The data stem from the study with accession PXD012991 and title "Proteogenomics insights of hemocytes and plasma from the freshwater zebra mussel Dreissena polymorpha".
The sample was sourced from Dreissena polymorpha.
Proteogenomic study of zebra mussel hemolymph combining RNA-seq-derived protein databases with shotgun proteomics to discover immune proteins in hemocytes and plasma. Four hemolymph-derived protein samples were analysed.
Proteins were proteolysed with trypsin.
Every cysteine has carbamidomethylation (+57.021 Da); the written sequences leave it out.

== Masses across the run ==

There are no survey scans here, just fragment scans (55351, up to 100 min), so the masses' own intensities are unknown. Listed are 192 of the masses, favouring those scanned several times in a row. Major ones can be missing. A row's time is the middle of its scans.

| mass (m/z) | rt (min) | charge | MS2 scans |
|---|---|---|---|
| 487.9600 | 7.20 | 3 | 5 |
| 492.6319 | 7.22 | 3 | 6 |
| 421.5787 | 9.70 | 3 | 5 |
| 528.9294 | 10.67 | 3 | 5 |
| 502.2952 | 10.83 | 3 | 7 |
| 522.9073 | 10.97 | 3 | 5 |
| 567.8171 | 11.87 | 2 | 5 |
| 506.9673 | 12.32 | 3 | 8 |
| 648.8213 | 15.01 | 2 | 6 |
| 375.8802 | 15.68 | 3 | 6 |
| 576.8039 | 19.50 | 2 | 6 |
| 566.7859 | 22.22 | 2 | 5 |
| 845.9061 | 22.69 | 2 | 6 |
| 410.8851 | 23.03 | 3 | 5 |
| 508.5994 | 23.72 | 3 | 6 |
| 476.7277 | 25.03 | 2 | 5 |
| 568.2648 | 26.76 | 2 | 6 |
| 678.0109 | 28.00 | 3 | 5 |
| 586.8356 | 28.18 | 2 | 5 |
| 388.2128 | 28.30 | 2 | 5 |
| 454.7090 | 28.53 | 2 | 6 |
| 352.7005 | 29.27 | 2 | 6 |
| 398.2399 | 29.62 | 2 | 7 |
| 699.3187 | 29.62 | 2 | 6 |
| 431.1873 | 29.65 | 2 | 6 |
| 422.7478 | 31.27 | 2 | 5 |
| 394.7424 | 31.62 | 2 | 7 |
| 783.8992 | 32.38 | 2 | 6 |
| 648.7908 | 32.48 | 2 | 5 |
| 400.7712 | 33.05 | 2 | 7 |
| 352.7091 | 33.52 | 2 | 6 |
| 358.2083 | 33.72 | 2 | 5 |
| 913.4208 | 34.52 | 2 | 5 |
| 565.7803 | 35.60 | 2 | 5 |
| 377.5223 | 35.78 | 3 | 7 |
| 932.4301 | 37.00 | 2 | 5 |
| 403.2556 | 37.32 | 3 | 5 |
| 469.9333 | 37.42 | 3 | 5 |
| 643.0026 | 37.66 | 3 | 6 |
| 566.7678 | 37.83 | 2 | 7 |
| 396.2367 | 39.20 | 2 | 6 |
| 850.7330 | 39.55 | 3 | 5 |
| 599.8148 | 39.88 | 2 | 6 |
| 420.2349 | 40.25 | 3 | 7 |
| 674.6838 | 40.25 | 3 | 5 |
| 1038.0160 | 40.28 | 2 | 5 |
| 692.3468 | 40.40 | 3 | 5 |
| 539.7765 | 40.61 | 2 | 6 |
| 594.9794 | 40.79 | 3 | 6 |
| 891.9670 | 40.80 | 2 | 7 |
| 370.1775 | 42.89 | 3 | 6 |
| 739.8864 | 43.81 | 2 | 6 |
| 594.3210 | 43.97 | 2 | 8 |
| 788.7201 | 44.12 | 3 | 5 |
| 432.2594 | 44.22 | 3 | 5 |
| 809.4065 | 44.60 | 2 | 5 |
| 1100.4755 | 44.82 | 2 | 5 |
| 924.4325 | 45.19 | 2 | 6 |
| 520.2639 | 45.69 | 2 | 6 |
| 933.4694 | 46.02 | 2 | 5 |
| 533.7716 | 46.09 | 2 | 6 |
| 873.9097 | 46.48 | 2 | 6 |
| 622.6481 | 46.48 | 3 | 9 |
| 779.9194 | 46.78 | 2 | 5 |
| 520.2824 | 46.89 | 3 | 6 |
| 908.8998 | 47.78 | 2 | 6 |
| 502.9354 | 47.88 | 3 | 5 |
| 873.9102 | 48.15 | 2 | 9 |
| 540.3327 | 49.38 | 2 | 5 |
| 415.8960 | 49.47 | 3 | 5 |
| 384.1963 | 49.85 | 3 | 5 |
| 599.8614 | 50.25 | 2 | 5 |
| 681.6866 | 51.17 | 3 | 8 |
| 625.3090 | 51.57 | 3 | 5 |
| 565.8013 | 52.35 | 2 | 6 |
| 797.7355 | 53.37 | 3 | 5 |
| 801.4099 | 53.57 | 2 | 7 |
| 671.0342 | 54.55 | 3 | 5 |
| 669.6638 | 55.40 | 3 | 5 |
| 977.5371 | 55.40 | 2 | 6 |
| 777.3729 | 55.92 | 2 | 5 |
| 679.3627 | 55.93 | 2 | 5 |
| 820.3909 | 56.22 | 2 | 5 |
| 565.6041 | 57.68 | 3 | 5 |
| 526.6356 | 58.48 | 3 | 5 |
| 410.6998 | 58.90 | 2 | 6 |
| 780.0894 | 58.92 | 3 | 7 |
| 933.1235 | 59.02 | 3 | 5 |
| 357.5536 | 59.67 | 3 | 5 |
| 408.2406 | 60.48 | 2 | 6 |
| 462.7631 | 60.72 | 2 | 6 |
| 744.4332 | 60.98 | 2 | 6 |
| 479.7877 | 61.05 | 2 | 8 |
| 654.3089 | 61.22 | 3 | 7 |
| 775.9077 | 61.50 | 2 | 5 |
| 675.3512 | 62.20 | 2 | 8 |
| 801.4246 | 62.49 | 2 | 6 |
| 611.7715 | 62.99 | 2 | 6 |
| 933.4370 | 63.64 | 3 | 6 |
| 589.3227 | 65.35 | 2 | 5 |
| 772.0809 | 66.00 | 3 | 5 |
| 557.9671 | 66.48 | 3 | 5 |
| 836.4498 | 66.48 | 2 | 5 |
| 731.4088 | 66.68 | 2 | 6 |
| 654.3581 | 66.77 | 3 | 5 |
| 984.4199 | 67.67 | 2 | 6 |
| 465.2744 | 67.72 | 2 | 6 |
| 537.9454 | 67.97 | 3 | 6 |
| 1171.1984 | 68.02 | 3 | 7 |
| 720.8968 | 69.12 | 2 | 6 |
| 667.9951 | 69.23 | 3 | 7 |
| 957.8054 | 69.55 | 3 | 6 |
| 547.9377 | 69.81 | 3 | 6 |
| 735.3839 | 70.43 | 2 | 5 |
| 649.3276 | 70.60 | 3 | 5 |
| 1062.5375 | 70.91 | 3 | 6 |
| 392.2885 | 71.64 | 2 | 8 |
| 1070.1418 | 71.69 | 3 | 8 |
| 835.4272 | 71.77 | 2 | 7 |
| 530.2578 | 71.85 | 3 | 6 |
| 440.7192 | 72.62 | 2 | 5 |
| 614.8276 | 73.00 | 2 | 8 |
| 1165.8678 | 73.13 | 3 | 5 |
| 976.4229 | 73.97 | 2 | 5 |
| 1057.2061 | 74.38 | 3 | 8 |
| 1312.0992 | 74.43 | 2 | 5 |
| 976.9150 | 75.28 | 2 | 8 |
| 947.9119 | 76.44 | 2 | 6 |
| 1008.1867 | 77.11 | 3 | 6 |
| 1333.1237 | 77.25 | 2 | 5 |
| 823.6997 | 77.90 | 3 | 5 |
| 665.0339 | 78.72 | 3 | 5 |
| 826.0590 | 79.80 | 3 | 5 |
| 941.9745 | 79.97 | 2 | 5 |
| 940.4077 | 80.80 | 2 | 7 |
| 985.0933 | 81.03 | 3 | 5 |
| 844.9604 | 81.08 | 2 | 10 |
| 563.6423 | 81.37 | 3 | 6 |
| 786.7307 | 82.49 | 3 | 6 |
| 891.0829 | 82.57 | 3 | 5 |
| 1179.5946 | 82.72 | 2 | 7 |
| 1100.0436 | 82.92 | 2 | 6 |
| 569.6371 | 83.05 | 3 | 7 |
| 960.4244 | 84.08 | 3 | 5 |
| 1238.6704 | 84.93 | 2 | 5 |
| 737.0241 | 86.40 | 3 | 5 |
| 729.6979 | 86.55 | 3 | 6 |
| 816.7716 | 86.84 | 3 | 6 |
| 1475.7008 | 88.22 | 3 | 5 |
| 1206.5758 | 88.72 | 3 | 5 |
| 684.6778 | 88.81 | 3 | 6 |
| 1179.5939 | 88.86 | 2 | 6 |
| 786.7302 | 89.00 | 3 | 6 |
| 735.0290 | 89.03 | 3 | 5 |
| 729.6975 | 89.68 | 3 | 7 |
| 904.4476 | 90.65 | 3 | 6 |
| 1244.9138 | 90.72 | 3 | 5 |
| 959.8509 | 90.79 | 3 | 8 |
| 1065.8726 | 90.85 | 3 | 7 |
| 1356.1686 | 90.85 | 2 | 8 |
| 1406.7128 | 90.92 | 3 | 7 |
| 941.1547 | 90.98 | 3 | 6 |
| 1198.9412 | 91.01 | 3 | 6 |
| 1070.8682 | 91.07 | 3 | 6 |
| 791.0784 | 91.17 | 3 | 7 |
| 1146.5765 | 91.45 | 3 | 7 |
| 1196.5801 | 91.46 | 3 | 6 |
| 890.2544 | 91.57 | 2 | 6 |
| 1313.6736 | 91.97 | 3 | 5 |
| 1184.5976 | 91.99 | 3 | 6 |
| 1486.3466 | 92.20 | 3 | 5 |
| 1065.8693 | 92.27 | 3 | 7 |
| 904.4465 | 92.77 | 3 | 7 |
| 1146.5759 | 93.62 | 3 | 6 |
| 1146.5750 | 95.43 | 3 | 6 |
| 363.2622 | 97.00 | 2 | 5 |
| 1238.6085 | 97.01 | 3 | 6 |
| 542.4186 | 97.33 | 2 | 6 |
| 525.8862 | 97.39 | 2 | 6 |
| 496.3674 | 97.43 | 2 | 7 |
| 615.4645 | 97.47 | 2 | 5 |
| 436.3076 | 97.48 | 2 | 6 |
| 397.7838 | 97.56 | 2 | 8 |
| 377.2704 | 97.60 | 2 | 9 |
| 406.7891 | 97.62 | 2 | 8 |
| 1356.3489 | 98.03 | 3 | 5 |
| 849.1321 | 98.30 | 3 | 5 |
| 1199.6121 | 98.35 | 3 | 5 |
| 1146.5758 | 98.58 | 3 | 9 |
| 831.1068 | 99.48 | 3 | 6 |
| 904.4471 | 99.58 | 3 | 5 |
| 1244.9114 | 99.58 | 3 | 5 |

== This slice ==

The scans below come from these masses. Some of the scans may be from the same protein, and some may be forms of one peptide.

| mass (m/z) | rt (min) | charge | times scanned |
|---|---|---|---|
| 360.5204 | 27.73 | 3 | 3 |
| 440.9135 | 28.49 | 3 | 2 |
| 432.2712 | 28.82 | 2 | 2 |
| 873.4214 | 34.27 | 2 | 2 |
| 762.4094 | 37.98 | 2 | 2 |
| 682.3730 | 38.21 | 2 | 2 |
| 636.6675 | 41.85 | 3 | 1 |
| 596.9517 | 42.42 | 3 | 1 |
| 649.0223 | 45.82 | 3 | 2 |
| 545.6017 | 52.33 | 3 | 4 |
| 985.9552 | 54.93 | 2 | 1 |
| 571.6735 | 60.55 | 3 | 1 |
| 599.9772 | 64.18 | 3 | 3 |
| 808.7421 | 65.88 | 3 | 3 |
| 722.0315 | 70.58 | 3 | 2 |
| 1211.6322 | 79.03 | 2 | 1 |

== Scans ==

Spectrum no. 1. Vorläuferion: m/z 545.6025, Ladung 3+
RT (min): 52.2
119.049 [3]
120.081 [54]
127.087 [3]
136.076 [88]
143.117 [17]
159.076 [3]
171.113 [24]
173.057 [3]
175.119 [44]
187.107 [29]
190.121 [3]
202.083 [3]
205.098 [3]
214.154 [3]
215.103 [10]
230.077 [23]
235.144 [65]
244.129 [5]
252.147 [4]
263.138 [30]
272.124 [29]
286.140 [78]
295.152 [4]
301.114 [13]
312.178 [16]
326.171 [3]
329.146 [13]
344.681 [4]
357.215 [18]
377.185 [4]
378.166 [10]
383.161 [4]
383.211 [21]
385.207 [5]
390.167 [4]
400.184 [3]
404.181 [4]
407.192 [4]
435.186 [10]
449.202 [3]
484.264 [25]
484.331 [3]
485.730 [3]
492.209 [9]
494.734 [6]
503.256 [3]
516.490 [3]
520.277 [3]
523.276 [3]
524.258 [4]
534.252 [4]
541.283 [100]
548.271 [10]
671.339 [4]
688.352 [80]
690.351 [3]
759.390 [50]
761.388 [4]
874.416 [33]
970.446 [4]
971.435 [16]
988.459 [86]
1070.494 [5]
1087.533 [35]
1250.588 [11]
Best candidate: LGDVYVNDAFGTAHR
Chance of being right: 0.99
Other contenders: none found
Source protein: Phosphoglycerate kinase (DPMN_103136, A0A9D4H9A4)
Fragment annotation:
- 175.12: y1
- 312.18: y2
- 383.21: y3
- 484.26: y4
- 541.28: y5
- 688.35: y6
- 344.68: y6++
- 759.39: y7
- 874.42: y8
- 988.46: y9
- 494.73: y9++
- 1087.53: y10
- 1250.59: y11
- 171.11: b2
- 286.14: b3
- 385.21: b4
- 548.27: b5
- 761.39: b7
- 295.15: y2-NH3
- 523.28: y5-H2O
- 524.26: y5-NH3
- 970.45: y9-H2O
- 971.44: y9-NH3
- 485.73: y9-H2O++
- 1070.49: y10-NH3
- 143.12: a2
- 357.22: a4
- 520.28: a5
- 159.08: GT internal
- 173.06: GD internal
- 187.11: DV-CO internal
- 202.08: ND-CO internal
- 205.10: FG internal
- 215.10: DV internal
- 230.08: ND internal
- 235.14: VY-CO internal
- 263.14: VY internal
- 272.12: GDV internal
- 301.11: NDA internal
- 329.15: VND internal
- 377.19: YVN internal
- 378.17: DVY internal
- 400.18: VNDA internal
- 435.19: GDVY internal
- 492.21: YVND internal
- 120.08: immonium F
- 136.08: immonium Y

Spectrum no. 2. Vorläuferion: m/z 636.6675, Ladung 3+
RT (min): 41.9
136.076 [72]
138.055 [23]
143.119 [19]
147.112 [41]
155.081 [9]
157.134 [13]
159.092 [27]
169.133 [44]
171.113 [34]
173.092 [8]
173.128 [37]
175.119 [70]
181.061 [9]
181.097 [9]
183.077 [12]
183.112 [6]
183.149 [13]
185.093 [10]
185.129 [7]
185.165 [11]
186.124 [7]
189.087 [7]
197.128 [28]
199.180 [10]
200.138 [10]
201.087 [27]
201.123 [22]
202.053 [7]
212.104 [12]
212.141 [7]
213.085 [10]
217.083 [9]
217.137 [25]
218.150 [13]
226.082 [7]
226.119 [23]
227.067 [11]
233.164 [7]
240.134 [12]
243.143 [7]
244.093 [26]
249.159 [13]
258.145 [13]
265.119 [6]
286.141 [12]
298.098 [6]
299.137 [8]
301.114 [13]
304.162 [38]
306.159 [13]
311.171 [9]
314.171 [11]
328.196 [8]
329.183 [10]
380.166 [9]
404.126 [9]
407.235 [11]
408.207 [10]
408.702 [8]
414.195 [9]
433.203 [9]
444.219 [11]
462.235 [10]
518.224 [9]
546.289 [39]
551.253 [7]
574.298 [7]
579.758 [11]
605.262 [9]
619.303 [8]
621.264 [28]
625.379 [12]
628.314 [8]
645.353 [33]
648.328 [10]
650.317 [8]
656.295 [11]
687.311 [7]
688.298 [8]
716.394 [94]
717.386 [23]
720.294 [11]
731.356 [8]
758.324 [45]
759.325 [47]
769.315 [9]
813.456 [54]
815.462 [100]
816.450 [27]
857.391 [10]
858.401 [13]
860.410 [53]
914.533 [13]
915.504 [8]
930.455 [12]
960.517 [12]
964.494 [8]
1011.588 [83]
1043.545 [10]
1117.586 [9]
Best candidate: QDKYSM[+15.9949]KPVVAVLEER
Chance of being right: 0.99
Other contenders: none found
Source protein: Phosphoglycerate kinase (DPMN_103136, A0A9D4H9A4)
Fragment annotation:
- 175.12: y1
- 304.16: y2
- 433.20: y3
- 546.29: y4
- 645.35: y5
- 716.39: y6
- 815.46: y7
- 914.53: y8
- 1011.59: y9
- 244.09: b2
- 769.32: b6
- 226.08: b2-H2O
- 227.07: b2-NH3
- 518.22: b4-NH3
- 605.26: b5-NH3
- 136.08: immonium Y

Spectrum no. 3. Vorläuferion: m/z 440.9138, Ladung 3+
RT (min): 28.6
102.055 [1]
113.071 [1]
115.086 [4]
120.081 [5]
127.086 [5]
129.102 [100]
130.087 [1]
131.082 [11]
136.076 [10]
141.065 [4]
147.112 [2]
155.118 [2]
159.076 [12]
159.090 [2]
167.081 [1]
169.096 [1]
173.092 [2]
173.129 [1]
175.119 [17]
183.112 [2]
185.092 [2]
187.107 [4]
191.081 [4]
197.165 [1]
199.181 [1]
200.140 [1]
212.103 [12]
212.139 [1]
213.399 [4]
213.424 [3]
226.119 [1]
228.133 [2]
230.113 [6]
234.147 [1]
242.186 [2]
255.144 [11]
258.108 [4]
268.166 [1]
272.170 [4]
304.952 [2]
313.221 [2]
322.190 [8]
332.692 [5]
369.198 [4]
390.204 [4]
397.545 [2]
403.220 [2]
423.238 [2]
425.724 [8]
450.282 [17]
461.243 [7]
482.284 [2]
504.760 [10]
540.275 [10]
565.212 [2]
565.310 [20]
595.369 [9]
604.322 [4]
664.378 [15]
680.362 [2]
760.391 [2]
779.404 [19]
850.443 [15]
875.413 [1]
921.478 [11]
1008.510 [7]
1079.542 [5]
Best candidate: IKASAADVDKFR
Chance of being right: 0.99
Other contenders: none found
Source protein: Phosphoglycerate kinase (DPMN_103136, A0A9D4H9A4)
Fragment annotation:
- 175.12: y1
- 322.19: y2
- 450.28: y3
- 565.31: y4
- 664.38: y5
- 332.69: y5++
- 779.40: y6
- 390.20: y6++
- 850.44: y7
- 425.72: y7++
- 921.48: y8
- 461.24: y8++
- 1008.51: y9
- 504.76: y9++
- 1079.54: y10
- 540.28: y10++
- 604.32: y11++
- 403.22: y11+++
- 242.19: b2
- 313.22: b3
- 131.08: AS-CO internal
- 141.07: AS-H2O internal
- 159.08: AS internal
- 200.14: KA internal
- 212.10: ASA-H2O internal
- 230.11: ASA internal
- 258.11: AAD internal
- 120.08: immonium F

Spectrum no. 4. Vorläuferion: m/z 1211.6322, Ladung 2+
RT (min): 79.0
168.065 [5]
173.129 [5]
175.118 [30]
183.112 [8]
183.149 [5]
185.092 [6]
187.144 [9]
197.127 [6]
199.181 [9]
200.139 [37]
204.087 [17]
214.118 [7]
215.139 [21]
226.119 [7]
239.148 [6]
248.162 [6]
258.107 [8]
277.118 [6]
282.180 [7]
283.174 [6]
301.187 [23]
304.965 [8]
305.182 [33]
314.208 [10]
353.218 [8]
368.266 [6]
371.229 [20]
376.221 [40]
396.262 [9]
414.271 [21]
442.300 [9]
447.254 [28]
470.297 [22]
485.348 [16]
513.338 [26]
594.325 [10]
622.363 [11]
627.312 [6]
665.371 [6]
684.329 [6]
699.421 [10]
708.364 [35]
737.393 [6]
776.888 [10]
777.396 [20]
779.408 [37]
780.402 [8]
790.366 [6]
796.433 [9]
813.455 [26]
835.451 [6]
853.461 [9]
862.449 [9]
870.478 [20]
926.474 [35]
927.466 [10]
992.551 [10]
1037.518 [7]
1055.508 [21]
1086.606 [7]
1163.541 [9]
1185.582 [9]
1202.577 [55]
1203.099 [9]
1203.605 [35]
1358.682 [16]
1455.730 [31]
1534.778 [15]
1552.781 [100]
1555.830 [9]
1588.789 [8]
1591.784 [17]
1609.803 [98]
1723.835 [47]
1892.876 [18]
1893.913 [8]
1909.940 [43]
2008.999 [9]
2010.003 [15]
Best candidate: AKTIVWNGPPGVFEFANFAAGTK
Chance of being right: 0.99
Other contenders: none found
Source protein: Phosphoglycerate kinase (DPMN_103136, A0A9D4H9A4)
Fragment annotation:
- 248.16: y2
- 305.18: y3
- 376.22: y4
- 447.25: y5
- 594.33: y6
- 708.36: y7
- 779.41: y8
- 926.47: y9
- 1055.51: y10
- 1202.58: y11
- 1358.68: y13
- 1455.73: y14
- 1552.78: y15
- 776.89: y15++
- 1609.80: y16
- 1723.84: y17
- 1909.94: y18
- 2009.00: y19
- 200.14: b2
- 301.19: b3
- 414.27: b4
- 513.34: b5
- 699.42: b6
- 813.46: b7
- 870.48: b8
- 1037.52: y10-H2O
- 1534.78: y15-H2O
- 1591.78: y16-H2O
- 1892.88: y18-NH3
- 183.11: b2-NH3
- 283.17: b3-H2O
- 396.26: b4-H2O
- 796.43: b7-NH3
- 853.46: b8-NH3
- 485.35: a5
- 1203.10: p-NH3++
- 187.14: TI-CO internal
- 197.13: TI-H2O internal
- 215.14: TI internal
- 277.12: FE internal
- 314.21: TIV internal
- 442.30: KTIV internal
- 627.31: PPGVFE internal
- 2010.00: y19 isotope

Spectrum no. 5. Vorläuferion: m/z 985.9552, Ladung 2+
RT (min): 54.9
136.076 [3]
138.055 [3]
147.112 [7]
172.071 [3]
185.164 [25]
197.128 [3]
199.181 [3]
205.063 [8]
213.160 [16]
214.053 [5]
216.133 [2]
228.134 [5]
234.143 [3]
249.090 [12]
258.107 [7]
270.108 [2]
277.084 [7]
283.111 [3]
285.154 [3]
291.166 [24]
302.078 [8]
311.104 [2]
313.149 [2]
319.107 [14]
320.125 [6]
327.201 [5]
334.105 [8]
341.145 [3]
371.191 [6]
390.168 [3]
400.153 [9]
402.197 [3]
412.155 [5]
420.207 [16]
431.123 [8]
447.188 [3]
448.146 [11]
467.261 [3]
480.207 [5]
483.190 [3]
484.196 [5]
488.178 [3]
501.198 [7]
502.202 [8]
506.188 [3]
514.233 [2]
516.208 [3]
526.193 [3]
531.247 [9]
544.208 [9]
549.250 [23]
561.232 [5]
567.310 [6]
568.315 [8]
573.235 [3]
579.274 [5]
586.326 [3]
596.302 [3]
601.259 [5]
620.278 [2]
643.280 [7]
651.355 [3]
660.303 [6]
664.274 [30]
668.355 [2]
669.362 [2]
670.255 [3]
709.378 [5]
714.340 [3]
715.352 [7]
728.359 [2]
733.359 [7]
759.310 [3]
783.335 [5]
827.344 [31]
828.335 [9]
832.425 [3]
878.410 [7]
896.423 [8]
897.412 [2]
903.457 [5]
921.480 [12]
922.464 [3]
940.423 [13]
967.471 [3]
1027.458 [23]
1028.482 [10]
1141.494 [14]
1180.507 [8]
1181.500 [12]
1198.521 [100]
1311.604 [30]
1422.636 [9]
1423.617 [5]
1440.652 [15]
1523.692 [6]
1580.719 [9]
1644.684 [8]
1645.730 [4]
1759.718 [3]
Best candidate: VLNGM[+15.9949]EIGNSLYDEEGSK
Chance of being right: 0.99
Other contenders: none found
Source protein: Phosphoglycerate kinase (DPMN_103136, A0A9D4H9A4)
Fragment annotation:
- 147.11: y1
- 234.14: y2
- 291.17: y3
- 420.21: y4
- 549.25: y5
- 664.27: y6
- 827.34: y7
- 940.42: y8
- 1027.46: y9
- 514.23: y9++
- 1141.49: y10
- 1198.52: y11
- 1311.60: y12
- 1440.65: y13
- 1644.68: y15
- 213.16: b2
- 327.20: b3
- 660.30: b6
- 1422.64: b13
- 216.13: y2-H2O
- 402.20: y4-H2O
- 531.25: y5-H2O
- 1180.51: y11-H2O
- 1181.50: y11-NH3
- 1423.62: y13-NH3
- 467.26: b5-CH4SO
- 596.30: b6-CH4SO
- 643.28: b6-NH3
- 185.16: a2
- 172.07: NG internal
- 205.06: GM[+15.9949] internal
- 228.13: LN internal
- 249.09: M[+15.9949]E-CO internal
- 277.08: M[+15.9949]E internal
- 285.15: LNG internal
- 319.11: NGM[+15.9949] internal
- 334.11: GM[+15.9949]E internal
- 390.17: M[+15.9949]EI internal
- 447.19: GM[+15.9949]EI internal
- 448.15: NGM[+15.9949]E internal
- 136.08: immonium Y

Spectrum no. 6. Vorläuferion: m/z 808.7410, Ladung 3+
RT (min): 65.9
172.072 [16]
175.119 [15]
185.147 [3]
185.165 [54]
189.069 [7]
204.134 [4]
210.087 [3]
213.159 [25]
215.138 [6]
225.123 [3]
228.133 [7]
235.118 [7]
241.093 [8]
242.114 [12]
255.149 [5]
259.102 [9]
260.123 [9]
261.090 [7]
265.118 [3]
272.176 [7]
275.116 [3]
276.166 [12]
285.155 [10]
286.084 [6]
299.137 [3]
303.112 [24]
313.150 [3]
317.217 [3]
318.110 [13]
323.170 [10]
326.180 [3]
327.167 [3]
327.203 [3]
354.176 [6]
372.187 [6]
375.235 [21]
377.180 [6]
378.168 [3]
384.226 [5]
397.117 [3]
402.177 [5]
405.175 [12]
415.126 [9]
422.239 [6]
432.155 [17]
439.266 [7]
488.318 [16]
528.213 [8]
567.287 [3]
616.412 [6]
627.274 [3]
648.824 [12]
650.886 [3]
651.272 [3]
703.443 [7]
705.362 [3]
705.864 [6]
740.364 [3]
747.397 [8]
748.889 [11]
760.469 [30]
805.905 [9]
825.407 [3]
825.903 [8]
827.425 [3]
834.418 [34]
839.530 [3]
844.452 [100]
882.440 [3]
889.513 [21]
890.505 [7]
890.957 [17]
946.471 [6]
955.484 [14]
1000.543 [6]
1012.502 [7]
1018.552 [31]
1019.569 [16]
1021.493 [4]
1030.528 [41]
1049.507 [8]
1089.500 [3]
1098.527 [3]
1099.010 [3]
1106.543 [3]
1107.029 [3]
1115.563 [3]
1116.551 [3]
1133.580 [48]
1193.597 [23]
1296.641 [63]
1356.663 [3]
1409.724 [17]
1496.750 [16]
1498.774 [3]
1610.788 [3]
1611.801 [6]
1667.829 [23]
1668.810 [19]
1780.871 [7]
Best candidate: VLNGMEIGNSLYDEEGSKIVTR
Chance of being right: 0.99
Other contenders: none found
Source protein: Phosphoglycerate kinase (DPMN_103136, A0A9D4H9A4)
Fragment annotation:
- 175.12: y1
- 276.17: y2
- 375.24: y3
- 488.32: y4
- 616.41: y5
- 703.44: y6
- 760.47: y7
- 889.51: y8
- 1018.55: y9
- 1133.58: y10
- 567.29: y10++
- 1296.64: y11
- 648.82: y11++
- 1409.72: y12
- 705.36: y12++
- 1496.75: y13
- 748.89: y13++
- 1610.79: y14
- 805.91: y14++
- 1667.83: y15
- 834.42: y15++
- 890.96: y16++
- 955.48: y17++
- 1049.51: y19++
- 1106.54: y20++
- 213.16: b2
- 327.20: b3
- 384.23: b4
- 1000.54: y9-H2O
- 1115.56: y10-H2O
- 1116.55: y10-NH3
- 825.41: y15-H2O++
- 825.90: y15-NH3++
- 882.44: y16-NH3++
- 946.47: y17-H2O++
- 627.27: b6-NH3
- 740.36: b7-NH3
- 185.17: a2
- 172.07: NG internal
- 189.07: GM internal
- 228.13: LN internal
- 241.09: GNS-H2O internal
- 259.10: GNS internal
- 261.09: ME internal
- 285.16: LNG internal
- 303.11: NGM internal
- 318.11: GME internal
- 372.19: IGNS internal
- 432.16: NGME internal
- 1611.80: y14 isotope

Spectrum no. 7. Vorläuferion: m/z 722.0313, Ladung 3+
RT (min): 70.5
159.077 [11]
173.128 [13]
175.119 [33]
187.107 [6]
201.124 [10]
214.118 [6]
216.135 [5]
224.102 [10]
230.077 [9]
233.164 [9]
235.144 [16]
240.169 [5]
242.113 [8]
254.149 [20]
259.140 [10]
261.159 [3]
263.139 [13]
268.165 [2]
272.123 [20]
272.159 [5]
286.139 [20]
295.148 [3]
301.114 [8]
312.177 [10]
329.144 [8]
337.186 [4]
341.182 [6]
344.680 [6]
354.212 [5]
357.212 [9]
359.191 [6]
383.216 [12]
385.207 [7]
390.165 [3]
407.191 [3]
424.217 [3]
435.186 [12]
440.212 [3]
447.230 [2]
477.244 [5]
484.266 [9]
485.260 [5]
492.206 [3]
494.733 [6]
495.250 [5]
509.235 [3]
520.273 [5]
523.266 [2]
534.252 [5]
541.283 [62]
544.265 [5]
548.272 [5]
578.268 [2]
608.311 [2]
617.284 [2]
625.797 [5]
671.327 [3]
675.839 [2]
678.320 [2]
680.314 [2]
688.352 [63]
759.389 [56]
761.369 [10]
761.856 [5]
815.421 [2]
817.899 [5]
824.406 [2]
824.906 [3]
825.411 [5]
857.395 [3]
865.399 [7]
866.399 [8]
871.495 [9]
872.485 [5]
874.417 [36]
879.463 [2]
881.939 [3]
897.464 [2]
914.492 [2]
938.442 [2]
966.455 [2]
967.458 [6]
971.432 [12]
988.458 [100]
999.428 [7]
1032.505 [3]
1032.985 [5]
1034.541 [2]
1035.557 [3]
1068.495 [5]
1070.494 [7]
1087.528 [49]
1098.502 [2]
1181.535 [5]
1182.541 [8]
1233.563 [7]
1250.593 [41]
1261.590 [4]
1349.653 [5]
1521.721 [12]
Best candidate: no confident match

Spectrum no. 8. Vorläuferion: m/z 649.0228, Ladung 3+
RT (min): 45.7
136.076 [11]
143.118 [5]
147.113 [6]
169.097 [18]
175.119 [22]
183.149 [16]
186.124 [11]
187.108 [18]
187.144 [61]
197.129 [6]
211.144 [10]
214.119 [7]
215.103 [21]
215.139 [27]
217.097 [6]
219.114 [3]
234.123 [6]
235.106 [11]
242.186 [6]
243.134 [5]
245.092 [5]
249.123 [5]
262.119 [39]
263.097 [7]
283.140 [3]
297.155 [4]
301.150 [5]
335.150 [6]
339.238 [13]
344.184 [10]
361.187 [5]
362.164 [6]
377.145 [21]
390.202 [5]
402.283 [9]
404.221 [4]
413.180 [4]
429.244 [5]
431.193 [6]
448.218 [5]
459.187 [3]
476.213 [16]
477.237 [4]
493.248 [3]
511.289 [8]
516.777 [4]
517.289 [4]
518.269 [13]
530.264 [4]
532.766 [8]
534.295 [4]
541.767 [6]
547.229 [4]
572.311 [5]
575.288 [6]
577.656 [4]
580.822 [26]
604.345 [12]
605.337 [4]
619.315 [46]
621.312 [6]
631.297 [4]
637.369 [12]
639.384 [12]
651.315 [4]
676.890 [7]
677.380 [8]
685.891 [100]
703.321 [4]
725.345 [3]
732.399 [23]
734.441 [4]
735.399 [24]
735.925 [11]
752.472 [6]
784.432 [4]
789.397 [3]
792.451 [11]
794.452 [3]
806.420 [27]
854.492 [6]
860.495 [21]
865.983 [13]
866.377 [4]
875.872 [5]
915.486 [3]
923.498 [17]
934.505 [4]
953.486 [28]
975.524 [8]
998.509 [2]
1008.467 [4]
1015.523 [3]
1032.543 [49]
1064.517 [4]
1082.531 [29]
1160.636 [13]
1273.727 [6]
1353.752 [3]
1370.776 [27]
Best candidate: VDFNVPLKGDKITNTQR
Chance of being right: 0.99
Other contenders: none found
Source protein: Phosphoglycerate kinase (DPMN_103136, A0A9D4H9A4)
Fragment annotation:
- 175.12: y1
- 404.22: y3
- 518.27: y4
- 619.32: y5
- 732.40: y6
- 860.50: y7
- 975.52: y8
- 1032.54: y9
- 516.78: y9++
- 1160.64: y10
- 580.82: y10++
- 1273.73: y11
- 637.37: y11++
- 1370.78: y12
- 685.89: y12++
- 792.45: y14++
- 865.98: y15++
- 577.66: y15+++
- 923.50: y16++
- 215.10: b2
- 476.21: b4
- 575.29: b5
- 1015.52: y9-NH3
- 572.31: y10-NH3++
- 1353.75: y12-NH3
- 676.89: y12-H2O++
- 677.38: y12-NH3++
- 459.19: b4-NH3
- 187.11: a2
- 448.22: a4
- 183.15: PL-CO internal
- 186.12: KG internal
- 187.14: IT-CO internal
- 197.13: VP internal
- 211.14: PL internal
- 214.12: NV internal
- 215.14: IT internal
- 234.12: FN-CO internal
- 242.19: LK internal
- 262.12: FN internal
- 301.15: KGD internal
- 339.24: PLK internal
- 361.19: FNV internal
- 377.15: DFN internal
- 429.24: KGDK internal
- 511.29: PLKGD internal
- 639.38: PLKGDK internal

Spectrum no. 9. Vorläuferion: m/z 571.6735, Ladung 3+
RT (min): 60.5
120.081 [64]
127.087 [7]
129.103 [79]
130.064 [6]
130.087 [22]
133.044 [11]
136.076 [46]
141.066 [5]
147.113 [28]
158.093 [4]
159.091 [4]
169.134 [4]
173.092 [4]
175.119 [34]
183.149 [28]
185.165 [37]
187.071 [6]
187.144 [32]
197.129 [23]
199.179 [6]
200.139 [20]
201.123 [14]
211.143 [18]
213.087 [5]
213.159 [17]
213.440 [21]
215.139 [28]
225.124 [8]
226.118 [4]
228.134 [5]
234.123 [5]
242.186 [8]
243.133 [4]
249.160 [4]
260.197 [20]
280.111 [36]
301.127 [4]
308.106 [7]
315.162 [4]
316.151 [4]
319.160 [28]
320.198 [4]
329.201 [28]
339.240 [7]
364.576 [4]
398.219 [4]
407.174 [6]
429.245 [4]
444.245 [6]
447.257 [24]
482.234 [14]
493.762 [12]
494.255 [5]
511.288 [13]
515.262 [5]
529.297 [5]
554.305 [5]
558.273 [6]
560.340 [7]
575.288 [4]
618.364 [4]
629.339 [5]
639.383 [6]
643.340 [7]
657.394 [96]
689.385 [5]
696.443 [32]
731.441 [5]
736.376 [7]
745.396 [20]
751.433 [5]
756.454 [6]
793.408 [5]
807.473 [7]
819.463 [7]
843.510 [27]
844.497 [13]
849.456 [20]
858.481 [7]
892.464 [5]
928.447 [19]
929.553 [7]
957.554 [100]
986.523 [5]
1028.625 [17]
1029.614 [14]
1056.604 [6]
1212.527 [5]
Best candidate: VLIRVDFNVPLKGDK
Chance of being right: 0.99
Other contenders: none found
Source protein: Phosphoglycerate kinase (DPMN_103136, A0A9D4H9A4)
Fragment annotation:
- 147.11: y1
- 319.16: y3
- 447.26: y4
- 560.34: y5
- 657.39: y6
- 329.20: y6++
- 756.45: y7
- 807.47: y14++
- 213.16: b2
- 696.44: b6
- 843.51: b7
- 957.55: b8
- 129.10: y1-H2O
- 130.09: y1-NH3
- 429.25: y4-H2O
- 639.38: y6-H2O
- 320.20: y6-H2O++
- 185.17: a2
- 929.55: a8
- 169.13: VP-CO internal
- 183.15: PL-CO internal
- 197.13: VP internal
- 211.14: PL internal
- 242.19: LK internal
- 339.24: PLK internal
- 511.29: PLKGD internal
- 120.08: immonium F

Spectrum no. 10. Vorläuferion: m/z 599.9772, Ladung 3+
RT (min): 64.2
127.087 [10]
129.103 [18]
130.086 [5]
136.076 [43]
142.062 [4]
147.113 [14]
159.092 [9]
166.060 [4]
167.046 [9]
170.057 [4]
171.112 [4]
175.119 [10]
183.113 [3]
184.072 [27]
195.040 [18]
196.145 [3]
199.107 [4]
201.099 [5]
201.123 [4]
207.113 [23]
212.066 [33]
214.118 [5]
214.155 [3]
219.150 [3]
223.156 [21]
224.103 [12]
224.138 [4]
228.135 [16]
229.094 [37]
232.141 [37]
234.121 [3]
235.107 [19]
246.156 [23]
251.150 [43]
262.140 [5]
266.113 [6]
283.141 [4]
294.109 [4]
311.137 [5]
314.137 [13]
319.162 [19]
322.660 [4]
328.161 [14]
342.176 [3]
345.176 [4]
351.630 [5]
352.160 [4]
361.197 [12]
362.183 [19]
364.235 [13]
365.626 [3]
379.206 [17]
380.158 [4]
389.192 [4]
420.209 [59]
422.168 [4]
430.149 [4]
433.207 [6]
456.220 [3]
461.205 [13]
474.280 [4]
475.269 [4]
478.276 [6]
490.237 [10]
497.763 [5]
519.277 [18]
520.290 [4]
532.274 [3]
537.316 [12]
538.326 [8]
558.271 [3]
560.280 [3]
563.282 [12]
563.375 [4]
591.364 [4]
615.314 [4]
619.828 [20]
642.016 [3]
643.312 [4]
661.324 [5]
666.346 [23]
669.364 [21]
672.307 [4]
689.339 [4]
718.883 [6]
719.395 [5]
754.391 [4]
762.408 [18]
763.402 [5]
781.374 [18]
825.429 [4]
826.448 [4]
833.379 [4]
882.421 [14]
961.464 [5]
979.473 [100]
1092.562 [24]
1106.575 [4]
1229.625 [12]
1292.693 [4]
Best candidate: NNVQIHLPTDFVTGDK
Chance of being right: 0.99
Other contenders: none found
Source protein: Phosphoglycerate kinase (DPMN_103136, A0A9D4H9A4)
Fragment annotation:
- 147.11: y1
- 262.14: y2
- 319.16: y3
- 420.21: y4
- 519.28: y5
- 666.35: y6
- 781.37: y7
- 882.42: y8
- 979.47: y9
- 490.24: y9++
- 1092.56: y10
- 1229.63: y11
- 615.31: y11++
- 229.09: b2
- 328.16: b3
- 456.22: b4
- 129.10: y1-H2O
- 130.09: y1-NH3
- 961.46: y9-H2O
- 212.07: b2-NH3
- 311.14: b3-NH3
- 689.34: b6-NH3
- 201.10: a2
- 314.14: PTD internal
- 342.18: NVQ internal
- 364.24: IHL internal
- 379.21: QIH internal
- 461.21: PTDF internal
- 478.28: VQIH internal
- 661.32: PTDFVT internal

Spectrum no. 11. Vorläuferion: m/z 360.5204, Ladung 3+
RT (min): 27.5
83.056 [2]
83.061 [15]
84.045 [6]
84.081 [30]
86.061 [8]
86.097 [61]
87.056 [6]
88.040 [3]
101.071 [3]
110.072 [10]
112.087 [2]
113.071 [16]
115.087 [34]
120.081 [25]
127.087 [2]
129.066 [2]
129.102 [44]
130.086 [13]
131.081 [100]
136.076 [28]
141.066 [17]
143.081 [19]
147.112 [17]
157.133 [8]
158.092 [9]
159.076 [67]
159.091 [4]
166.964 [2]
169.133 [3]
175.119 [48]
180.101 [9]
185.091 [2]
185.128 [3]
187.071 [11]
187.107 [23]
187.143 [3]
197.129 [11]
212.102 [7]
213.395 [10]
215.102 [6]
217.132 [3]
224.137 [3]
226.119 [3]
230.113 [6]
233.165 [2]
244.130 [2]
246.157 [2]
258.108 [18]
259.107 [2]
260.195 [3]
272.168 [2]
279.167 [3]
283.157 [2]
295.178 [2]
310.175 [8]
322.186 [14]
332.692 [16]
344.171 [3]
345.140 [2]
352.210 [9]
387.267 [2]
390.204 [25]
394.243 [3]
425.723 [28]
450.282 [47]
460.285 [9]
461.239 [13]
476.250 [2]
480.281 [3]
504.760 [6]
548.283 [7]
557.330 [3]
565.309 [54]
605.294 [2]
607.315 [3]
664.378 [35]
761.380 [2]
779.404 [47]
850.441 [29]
Against scan 3, the neutral mass is about 241.18 Da lighter. Shared peaks include that scan's y5, y5++, y6, y6++, y7, y7++, y8++ and y9++.
Best candidate: ASAADVDKFR
Chance of being right: 0.99
Other contenders: none found
Source protein: Phosphoglycerate kinase (DPMN_103136, A0A9D4H9A4)
Fragment annotation:
- 175.12: y1
- 322.19: y2
- 450.28: y3
- 565.31: y4
- 283.16: y4++
- 664.38: y5
- 332.69: y5++
- 779.40: y6
- 390.20: y6++
- 850.44: y7
- 425.72: y7++
- 461.24: y8++
- 504.76: y9++
- 159.08: b2
- 230.11: b3
- 158.09: y1-NH3
- 217.13: y3-NH3++
- 548.28: y4-NH3
- 141.07: b2-H2O
- 212.10: b3-H2O
- 131.08: a2
- 115.09: AA-CO internal
- 143.08: AA internal
- 187.07: AD internal
- 187.11: DV-CO internal
- 215.10: DV internal
- 244.13: DK internal
- 258.11: AAD internal
- 345.14: SAAD internal
- 84.08: immonium K-NH3
- 88.04: immonium D
- 112.09: immonium R-NH3
- 120.08: immonium F

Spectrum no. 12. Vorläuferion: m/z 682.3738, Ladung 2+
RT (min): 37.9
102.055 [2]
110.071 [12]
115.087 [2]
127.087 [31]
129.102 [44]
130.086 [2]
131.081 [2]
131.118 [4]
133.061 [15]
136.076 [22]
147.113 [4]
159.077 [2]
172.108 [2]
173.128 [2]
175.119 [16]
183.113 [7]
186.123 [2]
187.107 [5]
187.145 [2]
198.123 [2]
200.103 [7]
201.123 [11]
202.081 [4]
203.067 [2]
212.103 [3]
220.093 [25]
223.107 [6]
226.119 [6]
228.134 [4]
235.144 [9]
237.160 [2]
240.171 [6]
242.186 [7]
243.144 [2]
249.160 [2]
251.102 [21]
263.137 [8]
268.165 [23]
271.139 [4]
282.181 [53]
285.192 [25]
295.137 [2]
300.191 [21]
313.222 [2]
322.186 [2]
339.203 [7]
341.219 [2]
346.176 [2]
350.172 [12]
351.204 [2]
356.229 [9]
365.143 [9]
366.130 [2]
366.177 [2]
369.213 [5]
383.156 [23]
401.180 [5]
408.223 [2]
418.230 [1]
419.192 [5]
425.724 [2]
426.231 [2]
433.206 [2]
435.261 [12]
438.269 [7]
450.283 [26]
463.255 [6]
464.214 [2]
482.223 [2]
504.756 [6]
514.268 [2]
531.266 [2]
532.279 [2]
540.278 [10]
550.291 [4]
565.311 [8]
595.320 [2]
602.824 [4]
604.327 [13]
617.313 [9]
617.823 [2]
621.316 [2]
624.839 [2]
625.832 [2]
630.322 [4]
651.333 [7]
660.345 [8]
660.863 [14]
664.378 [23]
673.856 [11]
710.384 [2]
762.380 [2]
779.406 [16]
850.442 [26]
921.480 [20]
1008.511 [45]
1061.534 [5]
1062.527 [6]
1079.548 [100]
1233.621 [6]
Relative to scan 3, this peptide measures about 43.01 Da heavier. Recurring here: scan 3's y6, y7, y7++, y8, y9, y9++, y10 and y10++. Shifted by that mass, divided by the ion's charge: scan 3's b2 to 285.19, b3 to 356.23, y11++ to 625.83.
Best candidate: IK[+43.0058]ASAADVDKFR
Chance of being right: 0.90
Other contenders: none found
Source protein: Phosphoglycerate kinase (DPMN_103136, A0A9D4H9A4)
Fragment annotation:
- 175.12: y1
- 322.19: y2
- 450.28: y3
- 565.31: y4
- 664.38: y5
- 779.41: y6
- 850.44: y7
- 425.72: y7++
- 921.48: y8
- 1008.51: y9
- 504.76: y9++
- 1079.55: y10
- 540.28: y10++
- 625.83: y11++
- 285.19: b2
- 356.23: b3
- 762.38: y6-NH3
- 1061.53: y10-H2O
- 1062.53: y10-NH3
- 1233.62: y11-NH3
- 617.31: y11-NH3++
- 268.17: b2-NH3
- 339.20: b3-NH3
- 426.23: b4-NH3
- 673.86: p-NH3++
- 131.08: AS-CO internal
- 159.08: AS internal
- 243.14: K[+43.0058]A internal

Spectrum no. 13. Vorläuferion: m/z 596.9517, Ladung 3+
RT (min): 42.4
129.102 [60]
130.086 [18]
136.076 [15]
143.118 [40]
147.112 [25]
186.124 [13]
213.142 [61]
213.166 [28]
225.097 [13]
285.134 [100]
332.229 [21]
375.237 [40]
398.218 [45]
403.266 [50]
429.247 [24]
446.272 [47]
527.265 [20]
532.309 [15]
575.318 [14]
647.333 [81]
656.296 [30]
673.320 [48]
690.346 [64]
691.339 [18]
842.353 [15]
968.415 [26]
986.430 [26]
Best candidate: FHLEEEGSGLDEAGK[+43.0058]K
Chance of being right: 0.90
Other contenders: none found
Source protein: Phosphoglycerate kinase (DPMN_103136, A0A9D4H9A4)
Fragment annotation:
- 147.11: y1
- 375.24: y3
- 446.27: y4
- 575.32: y5
- 690.35: y6
- 285.13: b2
- 398.22: b3
- 527.27: b4
- 656.30: b5
- 842.35: b7
- 986.43: b9
- 129.10: y1-H2O
- 130.09: y1-NH3
- 429.25: y4-NH3
- 673.32: y6-NH3
- 968.42: b9-H2O

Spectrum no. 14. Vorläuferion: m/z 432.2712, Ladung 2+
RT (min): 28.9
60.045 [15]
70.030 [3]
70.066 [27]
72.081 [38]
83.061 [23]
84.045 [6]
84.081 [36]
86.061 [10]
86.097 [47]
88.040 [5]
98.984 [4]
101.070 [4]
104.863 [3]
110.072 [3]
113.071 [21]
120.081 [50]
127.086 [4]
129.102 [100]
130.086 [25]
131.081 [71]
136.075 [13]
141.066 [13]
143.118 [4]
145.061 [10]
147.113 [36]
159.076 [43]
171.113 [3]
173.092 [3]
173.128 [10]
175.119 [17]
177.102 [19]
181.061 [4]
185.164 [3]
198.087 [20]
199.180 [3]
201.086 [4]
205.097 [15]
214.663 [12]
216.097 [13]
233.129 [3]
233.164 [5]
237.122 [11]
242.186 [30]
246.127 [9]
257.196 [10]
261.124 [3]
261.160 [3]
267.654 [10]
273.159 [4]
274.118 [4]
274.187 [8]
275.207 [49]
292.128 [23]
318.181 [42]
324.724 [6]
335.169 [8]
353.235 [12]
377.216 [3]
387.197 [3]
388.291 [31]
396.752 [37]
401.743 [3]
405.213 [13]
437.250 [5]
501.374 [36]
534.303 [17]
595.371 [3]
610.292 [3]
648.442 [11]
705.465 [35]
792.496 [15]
Best candidate: ASGFLLKK
Chance of being right: 0.99
Other contenders: none found
Source protein: Phosphoglycerate kinase (DPMN_103136, A0A9D4H9A4)
Fragment annotation:
- 147.11: y1
- 275.21: y2
- 388.29: y3
- 501.37: y4
- 648.44: y5
- 324.72: y5++
- 705.47: y6
- 353.24: y6++
- 792.50: y7
- 396.75: y7++
- 159.08: b2
- 216.10: b3
- 129.10: y1-H2O
- 130.09: y1-NH3
- 257.20: y2-H2O
- 141.07: b2-H2O
- 198.09: b3-H2O
- 131.08: a2
- 145.06: SG internal
- 177.10: GF-CO internal
- 205.10: GF internal
- 233.16: FL-CO internal
- 242.19: LK internal
- 261.16: FL internal
- 274.12: SGF-H2O internal
- 292.13: SGF internal
- 318.18: GFL internal
- 405.21: SGFL internal
- 60.05: immonium S
- 84.08: immonium K-NH3
- 86.10: immonium L/I
- 120.08: immonium F

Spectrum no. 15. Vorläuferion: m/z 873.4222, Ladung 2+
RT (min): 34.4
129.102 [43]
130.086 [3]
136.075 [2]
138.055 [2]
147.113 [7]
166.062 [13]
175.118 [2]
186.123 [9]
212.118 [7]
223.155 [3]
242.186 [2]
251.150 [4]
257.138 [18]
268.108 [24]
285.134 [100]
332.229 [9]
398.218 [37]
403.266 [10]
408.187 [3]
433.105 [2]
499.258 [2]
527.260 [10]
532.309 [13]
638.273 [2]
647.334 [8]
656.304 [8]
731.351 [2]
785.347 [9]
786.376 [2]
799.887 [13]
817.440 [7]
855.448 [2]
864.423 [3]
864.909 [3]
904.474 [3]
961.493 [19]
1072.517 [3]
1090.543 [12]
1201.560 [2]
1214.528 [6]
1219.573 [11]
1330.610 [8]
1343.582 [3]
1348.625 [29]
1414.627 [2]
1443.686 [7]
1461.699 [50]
Against scan 13, the neutral mass is about 43.00 Da lighter. Recurring here: that scan's b2, b3, b4, b5 and y1. Moved by the same mass: scan 13's y3 to 332.23, y4 to 403.27, y5 to 532.31, y6 to 647.33.
Best candidate: FHLEEEGSGLDEAGKK
Chance of being right: 0.99
Other contenders: none found
Source protein: Phosphoglycerate kinase (DPMN_103136, A0A9D4H9A4)
Fragment annotation:
- 147.11: y1
- 332.23: y3
- 403.27: y4
- 532.31: y5
- 647.33: y6
- 817.44: y8
- 904.47: y9
- 961.49: y10
- 1090.54: y11
- 1219.57: y12
- 1348.63: y13
- 1461.70: y14
- 731.35: y14++
- 799.89: y15++
- 285.13: b2
- 398.22: b3
- 527.26: b4
- 656.30: b5
- 785.35: b6
- 1214.53: b11
- 1343.58: b12
- 129.10: y1-H2O
- 130.09: y1-NH3
- 1072.52: y11-H2O
- 1201.56: y12-H2O
- 1330.61: y13-H2O
- 1443.69: y14-H2O
- 257.14: a2
- 864.42: p-H2O++
- 864.91: p-NH3++
- 186.12: GK internal
- 223.16: HL-CO internal
- 251.15: HL internal

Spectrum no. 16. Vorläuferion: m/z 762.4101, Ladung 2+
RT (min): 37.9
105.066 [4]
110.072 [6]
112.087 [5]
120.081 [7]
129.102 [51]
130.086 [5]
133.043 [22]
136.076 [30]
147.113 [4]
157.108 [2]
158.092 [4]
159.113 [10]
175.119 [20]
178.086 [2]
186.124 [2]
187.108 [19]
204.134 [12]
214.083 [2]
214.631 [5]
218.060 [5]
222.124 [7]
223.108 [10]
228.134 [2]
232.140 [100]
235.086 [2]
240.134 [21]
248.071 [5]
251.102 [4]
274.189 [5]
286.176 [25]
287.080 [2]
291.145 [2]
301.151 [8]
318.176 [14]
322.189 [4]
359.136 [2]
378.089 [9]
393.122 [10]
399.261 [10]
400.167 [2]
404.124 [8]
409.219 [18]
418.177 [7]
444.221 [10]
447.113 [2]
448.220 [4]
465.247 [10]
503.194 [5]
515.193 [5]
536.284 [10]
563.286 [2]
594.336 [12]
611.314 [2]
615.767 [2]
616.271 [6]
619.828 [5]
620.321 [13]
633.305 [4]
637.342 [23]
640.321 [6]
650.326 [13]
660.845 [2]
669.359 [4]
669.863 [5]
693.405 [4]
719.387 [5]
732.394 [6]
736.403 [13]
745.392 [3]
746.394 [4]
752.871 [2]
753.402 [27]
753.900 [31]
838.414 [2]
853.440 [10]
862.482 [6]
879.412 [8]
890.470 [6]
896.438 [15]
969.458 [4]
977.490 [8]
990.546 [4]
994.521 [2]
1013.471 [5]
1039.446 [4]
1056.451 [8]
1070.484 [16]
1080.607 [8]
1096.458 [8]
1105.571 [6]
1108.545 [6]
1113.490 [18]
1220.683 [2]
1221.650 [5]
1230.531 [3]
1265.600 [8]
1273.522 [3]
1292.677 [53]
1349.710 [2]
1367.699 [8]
Best candidate: SVVLMSHLGRPDGR
Chance of being right: 0.99
Other contenders: none found
Source protein: Phosphoglycerate kinase (DPMN_103136, A0A9D4H9A4)
Fragment annotation:
- 175.12: y1
- 232.14: y2
- 444.22: y4
- 994.52: y9
- 563.29: y10++
- 619.83: y11++
- 669.36: y12++
- 187.11: b2
- 286.18: b3
- 399.26: b4
- 1080.61: b10
- 1292.68: b12
- 1349.71: b13
- 157.11: y1-H2O
- 158.09: y1-NH3
- 640.32: y6-NH3
- 890.47: y8-NH3
- 977.49: y9-NH3
- 1108.55: y10-NH3
- 611.31: y11-NH3++
- 660.85: y12-NH3++
- 159.11: a2
- 753.40: p-H2O++
- 753.90: p-NH3++
- 110.07: immonium H
- 112.09: immonium R-NH3
- 669.86: y12++ isotope

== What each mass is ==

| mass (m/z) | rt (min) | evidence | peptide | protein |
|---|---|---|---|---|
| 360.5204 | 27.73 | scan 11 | ASAADVDKFR | Phosphoglycerate kinase (A0A9D4H9A4) |
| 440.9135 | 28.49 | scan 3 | IKASAADVDKFR | Phosphoglycerate kinase (A0A9D4H9A4) |
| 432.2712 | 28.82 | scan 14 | ASGFLLKK | Phosphoglycerate kinase (A0A9D4H9A4) |
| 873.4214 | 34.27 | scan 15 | FHLEEEGSGLDEAGKK | Phosphoglycerate kinase (A0A9D4H9A4) |
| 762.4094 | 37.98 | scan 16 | SVVLMSHLGRPDGR | Phosphoglycerate kinase (A0A9D4H9A4) |
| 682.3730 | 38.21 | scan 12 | IK[+43.0058]ASAADVDKFR | Phosphoglycerate kinase (A0A9D4H9A4) |
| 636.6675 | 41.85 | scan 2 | QDKYSM[+15.9949]KPVVAVLEER | Phosphoglycerate kinase (A0A9D4H9A4) |
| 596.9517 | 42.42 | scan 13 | FHLEEEGSGLDEAGK[+43.0058]K | Phosphoglycerate kinase (A0A9D4H9A4) |
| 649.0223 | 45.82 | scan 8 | VDFNVPLKGDKITNTQR | Phosphoglycerate kinase (A0A9D4H9A4) |
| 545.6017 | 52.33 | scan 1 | LGDVYVNDAFGTAHR | Phosphoglycerate kinase (A0A9D4H9A4) |
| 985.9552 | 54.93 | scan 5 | VLNGM[+15.9949]EIGNSLYDEEGSK | Phosphoglycerate kinase (A0A9D4H9A4) |
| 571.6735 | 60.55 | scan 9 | VLIRVDFNVPLKGDK | Phosphoglycerate kinase (A0A9D4H9A4) |
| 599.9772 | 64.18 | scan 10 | NNVQIHLPTDFVTGDK | Phosphoglycerate kinase (A0A9D4H9A4) |
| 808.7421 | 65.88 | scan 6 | VLNGMEIGNSLYDEEGSKIVTR | Phosphoglycerate kinase (A0A9D4H9A4) |
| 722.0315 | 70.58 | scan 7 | unassigned | - |
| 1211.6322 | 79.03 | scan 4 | AKTIVWNGPPGVFEFANFAAGTK | Phosphoglycerate kinase (A0A9D4H9A4) |

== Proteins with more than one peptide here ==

- Scans 1, 2, 3, 4, 5, 6, 8, 9, 10, 11, 12, 13, 14, 15 and 16: 13 peptides of Phosphoglycerate kinase (DPMN_103136, A0A9D4H9A4). These scans cover residues 18-38, 56-69, 71-86, 122-149, 155-169, 183-190, 245-266, 274-289 and 329-351 of its 415 residues.